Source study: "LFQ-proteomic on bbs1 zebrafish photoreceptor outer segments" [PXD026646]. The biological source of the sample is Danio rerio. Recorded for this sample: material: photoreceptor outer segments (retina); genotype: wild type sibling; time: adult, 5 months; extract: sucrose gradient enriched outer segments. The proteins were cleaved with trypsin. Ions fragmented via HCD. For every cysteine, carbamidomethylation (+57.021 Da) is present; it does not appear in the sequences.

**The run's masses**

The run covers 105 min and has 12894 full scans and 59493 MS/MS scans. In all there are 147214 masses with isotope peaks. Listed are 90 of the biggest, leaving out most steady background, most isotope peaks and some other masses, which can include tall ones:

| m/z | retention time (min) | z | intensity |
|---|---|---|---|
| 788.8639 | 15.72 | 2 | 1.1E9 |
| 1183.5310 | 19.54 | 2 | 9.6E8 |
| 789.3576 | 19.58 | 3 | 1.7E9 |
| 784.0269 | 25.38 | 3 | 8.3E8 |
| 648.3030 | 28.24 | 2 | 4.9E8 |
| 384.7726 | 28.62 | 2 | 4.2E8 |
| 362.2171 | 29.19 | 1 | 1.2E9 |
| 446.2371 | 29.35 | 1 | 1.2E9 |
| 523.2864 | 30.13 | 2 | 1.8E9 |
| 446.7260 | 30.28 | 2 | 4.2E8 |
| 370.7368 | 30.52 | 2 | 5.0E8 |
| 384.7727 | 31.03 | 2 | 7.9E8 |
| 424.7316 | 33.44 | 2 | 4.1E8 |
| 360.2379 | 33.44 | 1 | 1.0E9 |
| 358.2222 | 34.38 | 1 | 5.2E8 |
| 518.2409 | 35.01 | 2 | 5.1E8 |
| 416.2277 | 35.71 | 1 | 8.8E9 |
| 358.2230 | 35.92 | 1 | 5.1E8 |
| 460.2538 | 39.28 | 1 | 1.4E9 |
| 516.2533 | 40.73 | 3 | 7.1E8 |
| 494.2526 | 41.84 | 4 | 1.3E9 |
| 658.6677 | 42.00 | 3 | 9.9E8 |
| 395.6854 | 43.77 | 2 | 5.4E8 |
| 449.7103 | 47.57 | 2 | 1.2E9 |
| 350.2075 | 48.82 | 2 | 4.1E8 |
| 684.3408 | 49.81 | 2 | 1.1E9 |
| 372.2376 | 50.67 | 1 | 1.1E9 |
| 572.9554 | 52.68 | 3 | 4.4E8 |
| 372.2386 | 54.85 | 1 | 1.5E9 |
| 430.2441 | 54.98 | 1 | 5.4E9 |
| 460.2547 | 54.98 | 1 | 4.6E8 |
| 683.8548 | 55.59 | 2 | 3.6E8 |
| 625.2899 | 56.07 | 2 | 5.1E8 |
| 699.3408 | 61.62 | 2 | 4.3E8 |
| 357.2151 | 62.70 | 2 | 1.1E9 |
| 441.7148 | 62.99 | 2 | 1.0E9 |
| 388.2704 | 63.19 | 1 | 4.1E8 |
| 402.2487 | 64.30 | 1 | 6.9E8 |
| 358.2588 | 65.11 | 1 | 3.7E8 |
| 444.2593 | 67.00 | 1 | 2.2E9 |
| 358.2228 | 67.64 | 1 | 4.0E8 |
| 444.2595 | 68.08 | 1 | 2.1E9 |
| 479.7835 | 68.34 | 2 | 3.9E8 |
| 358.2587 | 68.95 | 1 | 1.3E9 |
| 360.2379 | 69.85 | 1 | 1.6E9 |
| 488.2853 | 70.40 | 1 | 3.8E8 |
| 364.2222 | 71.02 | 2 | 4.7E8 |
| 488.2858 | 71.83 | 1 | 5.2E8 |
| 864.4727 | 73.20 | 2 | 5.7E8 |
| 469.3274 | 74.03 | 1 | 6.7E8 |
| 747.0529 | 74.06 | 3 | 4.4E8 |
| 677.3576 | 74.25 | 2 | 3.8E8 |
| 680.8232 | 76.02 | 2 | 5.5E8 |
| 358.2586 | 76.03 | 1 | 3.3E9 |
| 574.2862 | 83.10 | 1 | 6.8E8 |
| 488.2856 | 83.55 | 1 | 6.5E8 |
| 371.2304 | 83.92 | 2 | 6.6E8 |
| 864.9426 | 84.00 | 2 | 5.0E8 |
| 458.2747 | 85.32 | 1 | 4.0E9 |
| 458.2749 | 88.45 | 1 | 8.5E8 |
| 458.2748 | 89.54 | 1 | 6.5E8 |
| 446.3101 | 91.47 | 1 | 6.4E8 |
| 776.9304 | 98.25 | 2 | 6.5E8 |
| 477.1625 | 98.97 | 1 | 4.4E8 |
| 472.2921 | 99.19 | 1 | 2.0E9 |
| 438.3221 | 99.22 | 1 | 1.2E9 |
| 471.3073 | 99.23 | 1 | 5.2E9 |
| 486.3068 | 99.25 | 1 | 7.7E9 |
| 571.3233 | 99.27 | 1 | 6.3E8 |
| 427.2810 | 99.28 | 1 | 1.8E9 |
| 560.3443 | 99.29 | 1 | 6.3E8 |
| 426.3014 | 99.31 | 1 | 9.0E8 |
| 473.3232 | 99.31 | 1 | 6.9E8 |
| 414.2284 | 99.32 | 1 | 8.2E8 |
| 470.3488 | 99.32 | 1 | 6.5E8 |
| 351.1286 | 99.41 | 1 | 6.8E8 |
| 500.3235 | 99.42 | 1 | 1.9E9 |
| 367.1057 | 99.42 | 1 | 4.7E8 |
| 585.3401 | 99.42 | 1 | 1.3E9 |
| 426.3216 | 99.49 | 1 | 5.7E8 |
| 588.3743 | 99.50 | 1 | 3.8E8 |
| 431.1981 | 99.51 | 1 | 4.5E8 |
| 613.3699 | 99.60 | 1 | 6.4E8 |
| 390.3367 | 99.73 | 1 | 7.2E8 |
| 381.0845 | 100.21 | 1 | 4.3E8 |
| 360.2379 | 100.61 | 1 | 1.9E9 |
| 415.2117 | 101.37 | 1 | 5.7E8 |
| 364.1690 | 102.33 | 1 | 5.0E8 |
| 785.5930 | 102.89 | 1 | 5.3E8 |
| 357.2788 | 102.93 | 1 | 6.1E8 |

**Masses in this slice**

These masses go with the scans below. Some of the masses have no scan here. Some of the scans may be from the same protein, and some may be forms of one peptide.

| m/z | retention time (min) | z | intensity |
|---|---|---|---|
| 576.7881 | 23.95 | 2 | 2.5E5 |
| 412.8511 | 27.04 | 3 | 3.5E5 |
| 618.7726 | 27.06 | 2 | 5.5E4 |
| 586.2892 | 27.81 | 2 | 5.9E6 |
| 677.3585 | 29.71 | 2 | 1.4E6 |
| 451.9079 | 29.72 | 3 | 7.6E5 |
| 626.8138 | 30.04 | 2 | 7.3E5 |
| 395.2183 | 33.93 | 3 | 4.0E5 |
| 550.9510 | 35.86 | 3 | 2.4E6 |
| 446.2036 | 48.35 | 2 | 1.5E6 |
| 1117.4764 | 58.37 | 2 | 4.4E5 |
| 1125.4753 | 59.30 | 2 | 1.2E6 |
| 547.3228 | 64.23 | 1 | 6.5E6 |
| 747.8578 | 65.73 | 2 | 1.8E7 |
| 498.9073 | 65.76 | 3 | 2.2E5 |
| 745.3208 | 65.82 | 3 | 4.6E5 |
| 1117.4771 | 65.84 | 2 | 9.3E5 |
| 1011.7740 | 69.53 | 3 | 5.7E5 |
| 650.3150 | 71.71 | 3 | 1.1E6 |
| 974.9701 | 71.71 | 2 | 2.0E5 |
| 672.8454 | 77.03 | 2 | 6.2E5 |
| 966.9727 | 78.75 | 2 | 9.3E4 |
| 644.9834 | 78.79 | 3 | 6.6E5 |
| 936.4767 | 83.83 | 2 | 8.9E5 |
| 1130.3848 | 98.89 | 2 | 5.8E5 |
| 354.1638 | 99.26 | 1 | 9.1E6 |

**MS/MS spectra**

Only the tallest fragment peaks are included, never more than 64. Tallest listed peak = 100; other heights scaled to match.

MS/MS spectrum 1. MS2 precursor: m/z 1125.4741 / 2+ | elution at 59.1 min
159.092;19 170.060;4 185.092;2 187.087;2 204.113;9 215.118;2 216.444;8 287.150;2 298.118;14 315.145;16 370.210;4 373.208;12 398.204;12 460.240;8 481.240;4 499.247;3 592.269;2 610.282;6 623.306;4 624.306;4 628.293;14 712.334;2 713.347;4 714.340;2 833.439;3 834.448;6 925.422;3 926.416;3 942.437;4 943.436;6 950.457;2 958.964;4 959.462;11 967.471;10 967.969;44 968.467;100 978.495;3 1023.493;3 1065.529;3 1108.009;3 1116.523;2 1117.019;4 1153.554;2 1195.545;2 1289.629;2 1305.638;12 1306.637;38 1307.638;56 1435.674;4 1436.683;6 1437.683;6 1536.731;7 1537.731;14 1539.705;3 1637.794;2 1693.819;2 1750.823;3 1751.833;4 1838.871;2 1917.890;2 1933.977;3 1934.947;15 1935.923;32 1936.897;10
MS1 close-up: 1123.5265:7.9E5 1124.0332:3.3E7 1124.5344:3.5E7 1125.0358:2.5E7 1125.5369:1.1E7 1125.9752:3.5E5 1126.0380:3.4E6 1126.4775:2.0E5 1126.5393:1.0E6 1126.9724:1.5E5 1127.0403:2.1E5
Peak labels: 1195.55 is y9; 159.09 is immonium W
Proposed peptide: AM(+15.99)NDLEDSYGQQWTYEQR [60%]
Source protein: Sodium/potassium-transporting ATPase subunit alpha (atp1a3b, Q4KMK4), if the peptide is right

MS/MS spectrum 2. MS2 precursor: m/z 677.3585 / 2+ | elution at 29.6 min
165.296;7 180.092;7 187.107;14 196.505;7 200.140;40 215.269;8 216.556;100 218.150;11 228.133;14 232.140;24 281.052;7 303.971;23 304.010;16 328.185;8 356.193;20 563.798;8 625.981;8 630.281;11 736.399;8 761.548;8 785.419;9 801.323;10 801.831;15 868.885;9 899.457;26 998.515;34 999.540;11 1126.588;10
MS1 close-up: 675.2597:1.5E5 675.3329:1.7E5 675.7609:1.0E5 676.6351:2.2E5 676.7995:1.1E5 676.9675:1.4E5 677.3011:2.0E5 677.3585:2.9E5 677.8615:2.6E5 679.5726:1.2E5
Peak labels: 218.15 is y2 +AK; 785.42 is y7; 899.46 is y8 +N; 998.52 is y9 +V; 1126.59 is y10 +Q; 563.80 is y10++; 228.13 is b2 +NL; 356.19 is b3 +Q; 200.14 is a2
Proposed peptide: NLQVNSTHIEAK [90%]
Source protein: Nucleosome assembly protein 1-like 4b isoform X1 (nap1l4b, A0AC58FZ21)

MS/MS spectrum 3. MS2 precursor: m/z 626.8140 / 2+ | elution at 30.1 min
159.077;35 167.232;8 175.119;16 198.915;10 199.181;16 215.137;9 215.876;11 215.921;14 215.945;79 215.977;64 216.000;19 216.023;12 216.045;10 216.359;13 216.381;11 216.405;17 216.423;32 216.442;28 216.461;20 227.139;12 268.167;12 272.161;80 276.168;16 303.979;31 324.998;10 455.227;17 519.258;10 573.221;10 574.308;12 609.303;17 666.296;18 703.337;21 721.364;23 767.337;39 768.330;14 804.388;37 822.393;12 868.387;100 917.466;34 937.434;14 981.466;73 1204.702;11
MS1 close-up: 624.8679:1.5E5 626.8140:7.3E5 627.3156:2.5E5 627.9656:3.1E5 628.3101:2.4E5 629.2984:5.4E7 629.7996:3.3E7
Peak labels: 175.12 is y1 +R; 276.17 is y2 +T; 519.26 is y4 +NE; 666.30 is y5 +M(+15.99); 767.34 is y6 +T; 868.39 is y7 +T; 981.47 is y8 +L; 159.08 is b2 +SA; 272.16 is b3 +I; 703.34 is y6-CH4SO; 804.39 is y7-CH4SO; 917.47 is y8-CH4SO
Proposed peptide: SAILTTM(+15.99)NETR [99%]
Source protein: Isocitrate dehydrogenase [NAD] subunit, mitochondrial (idh3g, F1QZA4)

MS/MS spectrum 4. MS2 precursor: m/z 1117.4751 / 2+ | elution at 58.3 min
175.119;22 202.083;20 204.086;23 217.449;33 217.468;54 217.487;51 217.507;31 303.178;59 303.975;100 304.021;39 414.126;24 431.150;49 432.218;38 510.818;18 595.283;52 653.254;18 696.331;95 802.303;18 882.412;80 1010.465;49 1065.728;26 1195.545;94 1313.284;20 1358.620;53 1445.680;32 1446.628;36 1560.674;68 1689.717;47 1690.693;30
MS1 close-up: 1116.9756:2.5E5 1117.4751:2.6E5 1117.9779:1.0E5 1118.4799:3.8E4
Peak labels: 175.12 is y1 +R; 303.18 is y2 +Q; 432.22 is y3 +E; 595.28 is y4 +Y; 696.33 is y5 +T; 882.41 is y6 +W; 1010.47 is y7 +Q; 1195.55 is y9 +GQ; 1358.62 is y10 +Y; 1560.67 is y12 +DS; 1689.72 is y13 +E; 202.08 is b2 +SN; 431.15 is b4 +ND; 414.13 is b4-NH3
Proposed peptide: SNNDLEDSYGQQWTYEQR at M+1 [90%]
Source protein: a variant or close relative of Sodium/potassium-transporting ATPase subunit alpha (atp1a3b, Q4KMK4)

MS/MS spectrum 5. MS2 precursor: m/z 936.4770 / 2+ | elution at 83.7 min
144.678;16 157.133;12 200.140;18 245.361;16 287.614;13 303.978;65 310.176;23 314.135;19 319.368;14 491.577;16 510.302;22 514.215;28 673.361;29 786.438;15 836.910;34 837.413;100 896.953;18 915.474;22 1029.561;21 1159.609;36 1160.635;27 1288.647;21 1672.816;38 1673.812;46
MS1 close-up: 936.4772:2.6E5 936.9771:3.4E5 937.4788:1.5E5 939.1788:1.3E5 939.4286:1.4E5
Peak labels: 310.18 is y2 +YK; 673.36 is y5 +YSL; 786.44 is y6 +I; 915.47 is y7 +E; 1159.61 is y9 +ML; 1288.65 is y10 +E; 1672.82 is y14; 836.91 is y14++; 200.14 is b2 +AK; 314.14 is int PTD; 514.22 is int PTDAE; 1673.81 is y14 isotope
Proposed peptide: AKPTDAEMLEIYSLYK [99%]
Source protein: Acyl-CoA-binding protein (dbi, Q6P5L2)

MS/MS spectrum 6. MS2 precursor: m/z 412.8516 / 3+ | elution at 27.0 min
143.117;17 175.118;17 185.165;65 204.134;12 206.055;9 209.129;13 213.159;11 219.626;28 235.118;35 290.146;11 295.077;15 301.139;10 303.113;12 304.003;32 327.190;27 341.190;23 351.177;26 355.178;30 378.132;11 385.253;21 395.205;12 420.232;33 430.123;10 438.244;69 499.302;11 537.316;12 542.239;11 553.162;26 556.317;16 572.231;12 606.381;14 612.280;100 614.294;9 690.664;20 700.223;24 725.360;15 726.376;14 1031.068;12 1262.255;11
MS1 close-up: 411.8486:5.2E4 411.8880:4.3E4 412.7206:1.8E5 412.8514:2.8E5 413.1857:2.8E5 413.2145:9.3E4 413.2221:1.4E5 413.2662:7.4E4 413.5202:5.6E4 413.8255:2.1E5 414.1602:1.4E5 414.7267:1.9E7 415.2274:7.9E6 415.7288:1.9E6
Peak labels: 204.13 is y2 +GK; 341.19 is y3 +H; 438.24 is y4 +P; 219.63 is y4++; 537.32 is y5 +V; 295.08 is b2 +M(+15.99)M(+15.99); 553.16 is b4 +EE; 700.22 is b5 +F; 420.23 is y4-H2O
Proposed peptide: M(+15.99)M(+15.99)EEFVPHGK [99%]
Source protein: Nck-associated protein 1 (nckap1, B0S6R1)

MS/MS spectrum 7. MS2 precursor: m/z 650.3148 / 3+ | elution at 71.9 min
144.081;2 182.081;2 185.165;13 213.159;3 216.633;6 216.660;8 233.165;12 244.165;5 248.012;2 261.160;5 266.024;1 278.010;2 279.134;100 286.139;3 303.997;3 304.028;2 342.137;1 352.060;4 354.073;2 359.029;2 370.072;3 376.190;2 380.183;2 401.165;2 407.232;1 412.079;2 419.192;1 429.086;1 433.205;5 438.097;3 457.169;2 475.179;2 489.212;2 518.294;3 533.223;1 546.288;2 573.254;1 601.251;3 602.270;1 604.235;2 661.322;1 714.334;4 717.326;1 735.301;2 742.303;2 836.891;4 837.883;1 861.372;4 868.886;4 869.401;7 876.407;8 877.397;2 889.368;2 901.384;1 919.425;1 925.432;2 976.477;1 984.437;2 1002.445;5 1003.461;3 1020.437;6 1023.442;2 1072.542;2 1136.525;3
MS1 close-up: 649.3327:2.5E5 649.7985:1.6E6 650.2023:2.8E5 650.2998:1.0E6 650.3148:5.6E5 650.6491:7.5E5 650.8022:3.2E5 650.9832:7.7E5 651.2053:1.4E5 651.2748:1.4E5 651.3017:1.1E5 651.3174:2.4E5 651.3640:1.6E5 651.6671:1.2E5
Peak labels: 244.17 is y2 +PK; 407.23 is y3 +Y; 876.41 is y7; 1023.44 is y8 +M(+15.99); 1136.53 is y9 +L; 868.89 is y14++; 925.43 is y15++ +L; 213.16 is b2 +VL; 714.33 is b6; 836.89 is y14-CH4SO++; 185.17 is a2
Proposed peptide: VLGFCHVLM(+15.99)PEDQYPK [99%]
Source protein: Sodium/potassium-transporting ATPase subunit alpha (atp1a3b, Q4KMK4)

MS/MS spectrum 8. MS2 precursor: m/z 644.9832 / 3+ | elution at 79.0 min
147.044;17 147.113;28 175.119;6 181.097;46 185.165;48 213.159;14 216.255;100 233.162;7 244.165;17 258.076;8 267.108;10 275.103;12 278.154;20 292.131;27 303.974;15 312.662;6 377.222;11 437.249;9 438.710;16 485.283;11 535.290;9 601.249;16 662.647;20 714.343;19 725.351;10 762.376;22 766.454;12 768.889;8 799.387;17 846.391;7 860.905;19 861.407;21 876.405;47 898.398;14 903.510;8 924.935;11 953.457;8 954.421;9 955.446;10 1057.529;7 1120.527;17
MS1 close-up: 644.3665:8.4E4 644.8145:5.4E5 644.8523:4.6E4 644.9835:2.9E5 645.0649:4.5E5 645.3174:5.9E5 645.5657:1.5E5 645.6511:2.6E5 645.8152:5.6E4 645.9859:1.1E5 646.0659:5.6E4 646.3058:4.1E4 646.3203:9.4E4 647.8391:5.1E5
Compared with scan 7, this peptide measures about 15.99 Da lighter. Recurring here: scan 7's b2, b6, y2 and y7. Moved by the same mass, divided by the ion's charge: that scan's y9 to 1120.53, y14++ to 860.91.
Peak labels: 147.11 is y1 +K; 244.17 is y2 +P; 535.29 is y4 +QY; 876.41 is y7 +PED; 438.71 is y7++; 1120.53 is y9 +LM; 860.91 is y14++; 213.16 is b2 +VL; 714.34 is b6; 1057.53 is b9 +VLM; 185.17 is a2; 861.41 is y14++ isotope
Proposed peptide: VLGFCHVLMPEDQYPK [90%]
Source protein: Sodium/potassium-transporting ATPase subunit alpha (atp1a3b, Q4KMK4)

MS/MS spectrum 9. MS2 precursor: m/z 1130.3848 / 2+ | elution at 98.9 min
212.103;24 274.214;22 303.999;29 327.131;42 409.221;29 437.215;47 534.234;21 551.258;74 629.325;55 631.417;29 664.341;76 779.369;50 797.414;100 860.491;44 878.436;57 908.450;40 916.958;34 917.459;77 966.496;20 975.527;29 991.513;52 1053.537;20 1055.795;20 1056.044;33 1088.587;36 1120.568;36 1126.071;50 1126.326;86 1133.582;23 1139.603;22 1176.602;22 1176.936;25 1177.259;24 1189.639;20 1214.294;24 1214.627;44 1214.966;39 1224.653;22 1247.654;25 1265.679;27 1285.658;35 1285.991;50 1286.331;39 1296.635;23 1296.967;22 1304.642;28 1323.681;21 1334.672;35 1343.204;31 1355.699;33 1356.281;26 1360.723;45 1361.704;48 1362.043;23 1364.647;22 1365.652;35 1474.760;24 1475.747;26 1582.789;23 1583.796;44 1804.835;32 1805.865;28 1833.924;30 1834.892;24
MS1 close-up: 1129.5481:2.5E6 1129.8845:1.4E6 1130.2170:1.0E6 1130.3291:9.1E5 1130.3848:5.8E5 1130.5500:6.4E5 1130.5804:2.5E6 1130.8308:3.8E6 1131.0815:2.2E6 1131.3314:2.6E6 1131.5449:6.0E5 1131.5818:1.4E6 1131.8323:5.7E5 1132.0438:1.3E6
Peak labels: none
Proposed peptide: no reliable match

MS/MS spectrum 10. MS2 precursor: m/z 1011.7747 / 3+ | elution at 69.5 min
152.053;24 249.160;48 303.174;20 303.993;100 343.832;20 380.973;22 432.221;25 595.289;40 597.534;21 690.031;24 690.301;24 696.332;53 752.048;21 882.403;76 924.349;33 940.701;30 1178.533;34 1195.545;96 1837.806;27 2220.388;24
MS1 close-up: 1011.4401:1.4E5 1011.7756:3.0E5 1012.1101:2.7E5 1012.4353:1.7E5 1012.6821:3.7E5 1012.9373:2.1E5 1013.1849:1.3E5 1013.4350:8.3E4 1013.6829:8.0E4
Peak labels: 303.17 is y2 +QR; 432.22 is y3 +E; 595.29 is y4 +Y; 696.33 is y5 +T; 882.40 is y6 +W; 1195.55 is y9 +GQQ; 1178.53 is y9-NH3
Proposed peptide: LNWDDRAMNDLEDSYGQQWTYEQR [85%]
Source protein: Sodium/potassium-transporting ATPase subunit alpha (atp1a3b, Q4KMK4)

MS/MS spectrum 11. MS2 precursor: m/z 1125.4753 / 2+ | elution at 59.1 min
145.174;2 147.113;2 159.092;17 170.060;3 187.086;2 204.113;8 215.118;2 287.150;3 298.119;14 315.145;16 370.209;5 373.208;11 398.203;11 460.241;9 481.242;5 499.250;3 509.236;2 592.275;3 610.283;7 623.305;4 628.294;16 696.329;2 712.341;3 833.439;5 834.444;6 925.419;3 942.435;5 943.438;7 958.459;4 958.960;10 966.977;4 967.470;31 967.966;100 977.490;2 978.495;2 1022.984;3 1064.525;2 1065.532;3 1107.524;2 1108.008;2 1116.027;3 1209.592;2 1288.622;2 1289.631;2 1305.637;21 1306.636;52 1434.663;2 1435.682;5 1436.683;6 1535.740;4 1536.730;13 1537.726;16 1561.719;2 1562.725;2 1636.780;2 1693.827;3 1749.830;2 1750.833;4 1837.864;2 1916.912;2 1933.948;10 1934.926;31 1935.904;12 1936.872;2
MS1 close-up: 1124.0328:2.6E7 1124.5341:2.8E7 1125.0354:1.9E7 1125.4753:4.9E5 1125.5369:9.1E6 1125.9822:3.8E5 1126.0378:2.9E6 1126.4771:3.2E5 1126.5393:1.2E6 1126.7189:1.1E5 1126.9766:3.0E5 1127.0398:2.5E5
Peak labels: 696.33 is y5; 159.09 is immonium W
Proposed peptide: AM(+15.99)NDLEDSYGQQWTYEQR [60%]
Source protein: Sodium/potassium-transporting ATPase subunit alpha (atp1a3b, Q4KMK4), if the peptide is right

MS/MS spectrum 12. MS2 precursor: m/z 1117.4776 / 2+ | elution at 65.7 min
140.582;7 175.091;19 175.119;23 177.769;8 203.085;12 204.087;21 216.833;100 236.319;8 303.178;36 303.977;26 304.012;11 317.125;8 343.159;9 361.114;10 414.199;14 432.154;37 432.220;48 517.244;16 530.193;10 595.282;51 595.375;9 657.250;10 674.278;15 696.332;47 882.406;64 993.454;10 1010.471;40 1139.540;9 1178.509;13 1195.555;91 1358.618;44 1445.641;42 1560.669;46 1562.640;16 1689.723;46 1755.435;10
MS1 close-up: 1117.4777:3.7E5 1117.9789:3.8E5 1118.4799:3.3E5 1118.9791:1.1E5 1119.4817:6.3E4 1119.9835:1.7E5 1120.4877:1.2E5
Compared with scan 10, the neutral mass is about 799.36 Da lighter. The peaks in common include scan 10's y2, y3, y4, y5, y6 and y9.
Peak labels: 175.12 is y1 +R; 303.18 is y2 +Q; 432.22 is y3 +E; 595.28 is y4 +Y; 696.33 is y5 +T; 882.41 is y6 +W; 1010.47 is y7 +Q; 1195.56 is y9 +GQ; 1358.62 is y10 +Y; 1445.64 is y11 +S; 1560.67 is y12 +D; 1689.72 is y13 +E; 203.09 is b2 +AM; 317.13 is b3 +N; 432.15 is b4 +D; 674.28 is b6 +LE; 993.45 is y7-NH3; 1178.51 is y9-NH3; 657.25 is b6-NH3; 175.09 is a2; 343.16 is int NDL; 361.11 is int MND
Proposed peptide: AMNDLEDSYGQQWTYEQR [99%]
Source protein: Sodium/potassium-transporting ATPase subunit alpha (atp1a3b, Q4KMK4)

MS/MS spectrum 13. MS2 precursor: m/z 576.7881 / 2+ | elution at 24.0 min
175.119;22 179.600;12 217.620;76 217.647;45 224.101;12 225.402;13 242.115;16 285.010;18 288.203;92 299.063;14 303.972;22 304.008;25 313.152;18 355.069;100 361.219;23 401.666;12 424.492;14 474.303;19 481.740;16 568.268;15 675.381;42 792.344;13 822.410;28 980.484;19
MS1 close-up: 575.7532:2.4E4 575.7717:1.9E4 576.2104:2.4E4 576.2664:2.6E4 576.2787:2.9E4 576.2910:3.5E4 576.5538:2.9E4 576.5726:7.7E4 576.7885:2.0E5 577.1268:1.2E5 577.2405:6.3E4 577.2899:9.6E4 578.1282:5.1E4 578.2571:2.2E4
Peak labels: 175.12 is y1 +R; 361.22 is y3 +SV; 474.30 is y4 +I; 675.38 is y6 +SN; 822.41 is y7 +M(+15.99); 980.48 is y9 +SA; 792.34 is b8; 481.74 is y9-H2O++; 242.12 is b3-H2O; 313.15 is b4-H2O; 568.27 is precursor-NH3++
Proposed peptide: ATSAM(+15.99)SNISVR [99%]
Source protein: Si:ch211-175f12.2 (LOC556653, A0A8M9PDC4)

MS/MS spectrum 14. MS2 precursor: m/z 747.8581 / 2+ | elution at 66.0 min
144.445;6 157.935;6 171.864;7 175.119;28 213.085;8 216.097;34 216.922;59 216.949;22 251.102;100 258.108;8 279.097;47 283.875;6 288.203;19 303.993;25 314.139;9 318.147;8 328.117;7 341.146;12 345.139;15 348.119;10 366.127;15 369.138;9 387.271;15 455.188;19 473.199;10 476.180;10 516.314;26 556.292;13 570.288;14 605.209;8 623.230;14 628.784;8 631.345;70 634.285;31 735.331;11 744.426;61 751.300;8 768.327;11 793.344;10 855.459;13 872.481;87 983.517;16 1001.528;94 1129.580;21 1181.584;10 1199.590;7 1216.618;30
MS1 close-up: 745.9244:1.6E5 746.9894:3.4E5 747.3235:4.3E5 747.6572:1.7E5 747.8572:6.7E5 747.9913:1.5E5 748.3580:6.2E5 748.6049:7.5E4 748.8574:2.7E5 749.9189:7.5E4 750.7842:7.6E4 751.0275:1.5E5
Peak labels: 175.12 is y1 +R; 288.20 is y2 +L; 387.27 is y3 +V; 516.31 is y4 +E; 631.35 is y5 +D; 744.43 is y6 +I; 872.48 is y7 +Q; 1001.53 is y8 +E; 1129.58 is y9 +Q; 1216.62 is y10 +S; 279.10 is b2 +DY; 366.13 is b3 +S; 623.23 is b5 +QE; 855.46 is y7-NH3; 983.52 is y8-H2O; 556.29 is y9-H2O++; 1199.59 is y10-NH3; 348.12 is b3-H2O; 476.18 is b4-H2O; 251.10 is a2; 216.10 is int SQ; 258.11 is int QE; 345.14 is int SQE; 473.20 is int SQEQ
Proposed peptide: DYSQEQIDEVLR [99%]
Source protein: Sodium/potassium-transporting ATPase subunit alpha (atp1a3b, Q4KMK4)

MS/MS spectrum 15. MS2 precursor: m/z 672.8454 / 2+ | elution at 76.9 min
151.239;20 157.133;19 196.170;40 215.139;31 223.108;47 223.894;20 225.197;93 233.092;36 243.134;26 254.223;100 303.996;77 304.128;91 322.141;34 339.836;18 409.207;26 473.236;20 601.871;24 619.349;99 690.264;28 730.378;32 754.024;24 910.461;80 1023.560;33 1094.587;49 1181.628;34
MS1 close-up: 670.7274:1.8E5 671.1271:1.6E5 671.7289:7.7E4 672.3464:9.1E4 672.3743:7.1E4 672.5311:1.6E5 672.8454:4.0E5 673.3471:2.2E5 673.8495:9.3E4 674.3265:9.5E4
Peak labels: 409.21 is y3 +FDK; 619.35 is y5 +PL; 910.46 is y7 +YQ; 1023.56 is y8 +L; 1094.59 is y9 +A; 1181.63 is y10 +S; 322.14 is b3 +YSA; 730.38 is y6-NH3; 233.09 is b2-H2O; 304.13 is b3-H2O; 223.11 is a2
Proposed peptide: YSALYQPLFDK [99%]
Source protein: Nucleosome assembly protein 1-like 4b isoform X1 (nap1l4b, A0AC58FZ21)

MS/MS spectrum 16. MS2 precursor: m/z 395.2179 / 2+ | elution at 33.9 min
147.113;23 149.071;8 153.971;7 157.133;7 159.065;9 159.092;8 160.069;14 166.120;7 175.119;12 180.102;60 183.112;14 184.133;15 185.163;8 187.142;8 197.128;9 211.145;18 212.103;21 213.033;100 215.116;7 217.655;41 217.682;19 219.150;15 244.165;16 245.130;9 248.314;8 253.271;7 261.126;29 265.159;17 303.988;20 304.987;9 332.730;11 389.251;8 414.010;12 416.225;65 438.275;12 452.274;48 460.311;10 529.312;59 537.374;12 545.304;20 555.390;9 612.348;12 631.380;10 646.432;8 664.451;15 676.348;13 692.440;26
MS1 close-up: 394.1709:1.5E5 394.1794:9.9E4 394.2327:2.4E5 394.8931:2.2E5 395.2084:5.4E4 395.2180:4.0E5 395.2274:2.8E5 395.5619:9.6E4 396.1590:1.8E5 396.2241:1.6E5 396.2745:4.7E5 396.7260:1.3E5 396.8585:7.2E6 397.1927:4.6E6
Peak labels: 175.12 is y1 +R; 416.23 is y4 +PSG; 529.31 is y5 +L; 265.16 is y5++; 676.35 is y6 +M(+15.99); 261.13 is b2 +IM(+15.99); 215.12 is y2-NH3; 612.35 is y6-CH4SO; 197.13 is b2-CH4SO
Proposed peptide: IM(+15.99)LPSGR [70%]
Source protein: Si:ch211-175f12.2 (LOC556653, A0A8M9PDC4), if the peptide is right

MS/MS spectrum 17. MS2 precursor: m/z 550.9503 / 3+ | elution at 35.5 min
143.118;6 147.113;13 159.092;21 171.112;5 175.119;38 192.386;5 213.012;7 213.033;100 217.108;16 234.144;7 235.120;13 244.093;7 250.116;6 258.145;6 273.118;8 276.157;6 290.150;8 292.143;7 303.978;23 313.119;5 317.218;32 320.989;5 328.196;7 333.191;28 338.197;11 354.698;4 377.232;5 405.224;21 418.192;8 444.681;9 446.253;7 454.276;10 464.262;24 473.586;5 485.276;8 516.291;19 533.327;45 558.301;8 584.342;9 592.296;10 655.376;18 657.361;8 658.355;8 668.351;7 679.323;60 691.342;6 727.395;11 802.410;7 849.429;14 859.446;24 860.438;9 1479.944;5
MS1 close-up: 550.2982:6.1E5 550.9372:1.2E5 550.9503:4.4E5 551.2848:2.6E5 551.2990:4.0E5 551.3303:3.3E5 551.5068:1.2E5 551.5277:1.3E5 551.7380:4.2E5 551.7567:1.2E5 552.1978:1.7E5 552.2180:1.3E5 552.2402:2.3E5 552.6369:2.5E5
Peak labels: 147.11 is y1 +K; 234.14 is y2 +S; 592.30 is y6; 679.32 is y7 +S; 849.43 is y9 +GI; 485.28 is b5; 584.34 is b6 +V; 655.38 is b7 +A; 328.20 is b7++; 802.41 is b8 +M(+15.99); 258.15 is int GIS
Proposed peptide: KADIGVAM(+15.99)GISGSDVSK [99%]
Source protein: Sodium/potassium-transporting ATPase subunit alpha (atp1a3b, Q4KMK4)

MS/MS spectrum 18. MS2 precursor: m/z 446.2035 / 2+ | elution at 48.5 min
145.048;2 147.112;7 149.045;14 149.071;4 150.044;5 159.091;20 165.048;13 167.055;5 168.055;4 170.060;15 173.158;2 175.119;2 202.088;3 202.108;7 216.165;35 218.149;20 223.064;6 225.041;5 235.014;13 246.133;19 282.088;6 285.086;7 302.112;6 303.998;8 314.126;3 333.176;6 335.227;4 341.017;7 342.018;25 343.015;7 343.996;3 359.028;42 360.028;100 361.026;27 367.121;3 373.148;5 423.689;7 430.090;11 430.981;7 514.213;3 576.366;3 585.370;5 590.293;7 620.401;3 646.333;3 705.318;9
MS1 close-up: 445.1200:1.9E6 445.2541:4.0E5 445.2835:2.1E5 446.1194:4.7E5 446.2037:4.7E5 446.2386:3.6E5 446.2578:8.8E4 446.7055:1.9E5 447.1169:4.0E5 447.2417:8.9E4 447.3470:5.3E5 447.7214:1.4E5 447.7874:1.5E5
Peak labels: 147.11 is y1 +K; 218.15 is y2 +A; 333.18 is y3 +D; 590.29 is y5 +AW; 705.32 is y6 +D; 302.11 is b2 +WD; 373.15 is b3 +A; 159.09 is immonium W
Proposed peptide: WDAWDAK [99%]
Source protein: Acyl-CoA-binding protein (dbi, Q6P5L2)

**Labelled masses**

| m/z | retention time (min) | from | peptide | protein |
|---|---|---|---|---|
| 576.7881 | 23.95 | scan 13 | ATSAM(+15.99)SNISVR | Si:ch211-175f12.2 (A0A8M9PDC4) |
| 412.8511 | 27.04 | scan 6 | M(+15.99)M(+15.99)EEFVPHGK | nckap1 |
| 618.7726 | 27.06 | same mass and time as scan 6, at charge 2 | M(+15.99)M(+15.99)EEFVPHGK | nckap1 |
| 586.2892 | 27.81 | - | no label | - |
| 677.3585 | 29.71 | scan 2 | NLQVNSTHIEAK | nap1l4b |
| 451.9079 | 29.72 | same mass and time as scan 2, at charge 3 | NLQVNSTHIEAK | nap1l4b |
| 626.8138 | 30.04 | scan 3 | SAILTTM(+15.99)NETR | idh3g |
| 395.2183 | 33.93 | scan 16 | IM(+15.99)LPSGR (uncertain) | Si:ch211-175f12.2 (A0A8M9PDC4), if the peptide is right |
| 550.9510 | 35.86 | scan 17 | KADIGVAM(+15.99)GISGSDVSK | atp1a3b |
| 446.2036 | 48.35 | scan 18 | WDAWDAK | dbi |
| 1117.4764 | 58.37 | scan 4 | SNNDLEDSYGQQWTYEQR at M+1 | a variant or close relative of atp1a3b |
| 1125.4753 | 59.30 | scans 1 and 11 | AM(+15.99)NDLEDSYGQQWTYEQR (uncertain) | atp1a3b, if the peptide is right |
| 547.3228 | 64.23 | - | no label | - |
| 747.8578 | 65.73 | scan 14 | DYSQEQIDEVLR | atp1a3b |
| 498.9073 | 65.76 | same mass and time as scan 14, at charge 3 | DYSQEQIDEVLR | atp1a3b |
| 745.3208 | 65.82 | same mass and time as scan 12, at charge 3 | AMNDLEDSYGQQWTYEQR | atp1a3b |
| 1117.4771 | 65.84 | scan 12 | AMNDLEDSYGQQWTYEQR | atp1a3b |
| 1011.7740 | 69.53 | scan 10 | LNWDDRAMNDLEDSYGQQWTYEQR | atp1a3b |
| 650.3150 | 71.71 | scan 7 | VLGFCHVLM(+15.99)PEDQYPK | atp1a3b |
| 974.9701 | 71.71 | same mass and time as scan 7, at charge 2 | VLGFCHVLM(+15.99)PEDQYPK | atp1a3b |
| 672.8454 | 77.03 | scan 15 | YSALYQPLFDK | nap1l4b |
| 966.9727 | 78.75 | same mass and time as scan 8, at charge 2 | VLGFCHVLMPEDQYPK | atp1a3b |
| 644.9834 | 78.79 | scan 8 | VLGFCHVLMPEDQYPK | atp1a3b |
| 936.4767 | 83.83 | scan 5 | AKPTDAEMLEIYSLYK | dbi |
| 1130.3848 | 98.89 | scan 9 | no label | - |
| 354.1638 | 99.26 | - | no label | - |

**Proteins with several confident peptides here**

- Scans 2 and 15: 2 peptides of Nucleosome assembly protein 1-like 4b isoform X1 (nap1l4b, A0AC58FZ21). These scans cover residues 70-81 and 93-103 of its 382 residues.
- Scans 4, 7, 8, 10, 12, 14 and 17: 6 peptides of Sodium/potassium-transporting ATPase subunit alpha (atp1a3b, Q4KMK4) or of its close relatives. Scans 1 and 11 may belong here too.
- Scans 5 and 18: 2 peptides of Acyl-CoA-binding protein (dbi, Q6P5L2). These scans cover residues 18-33 and 56-62 of its 87 residues.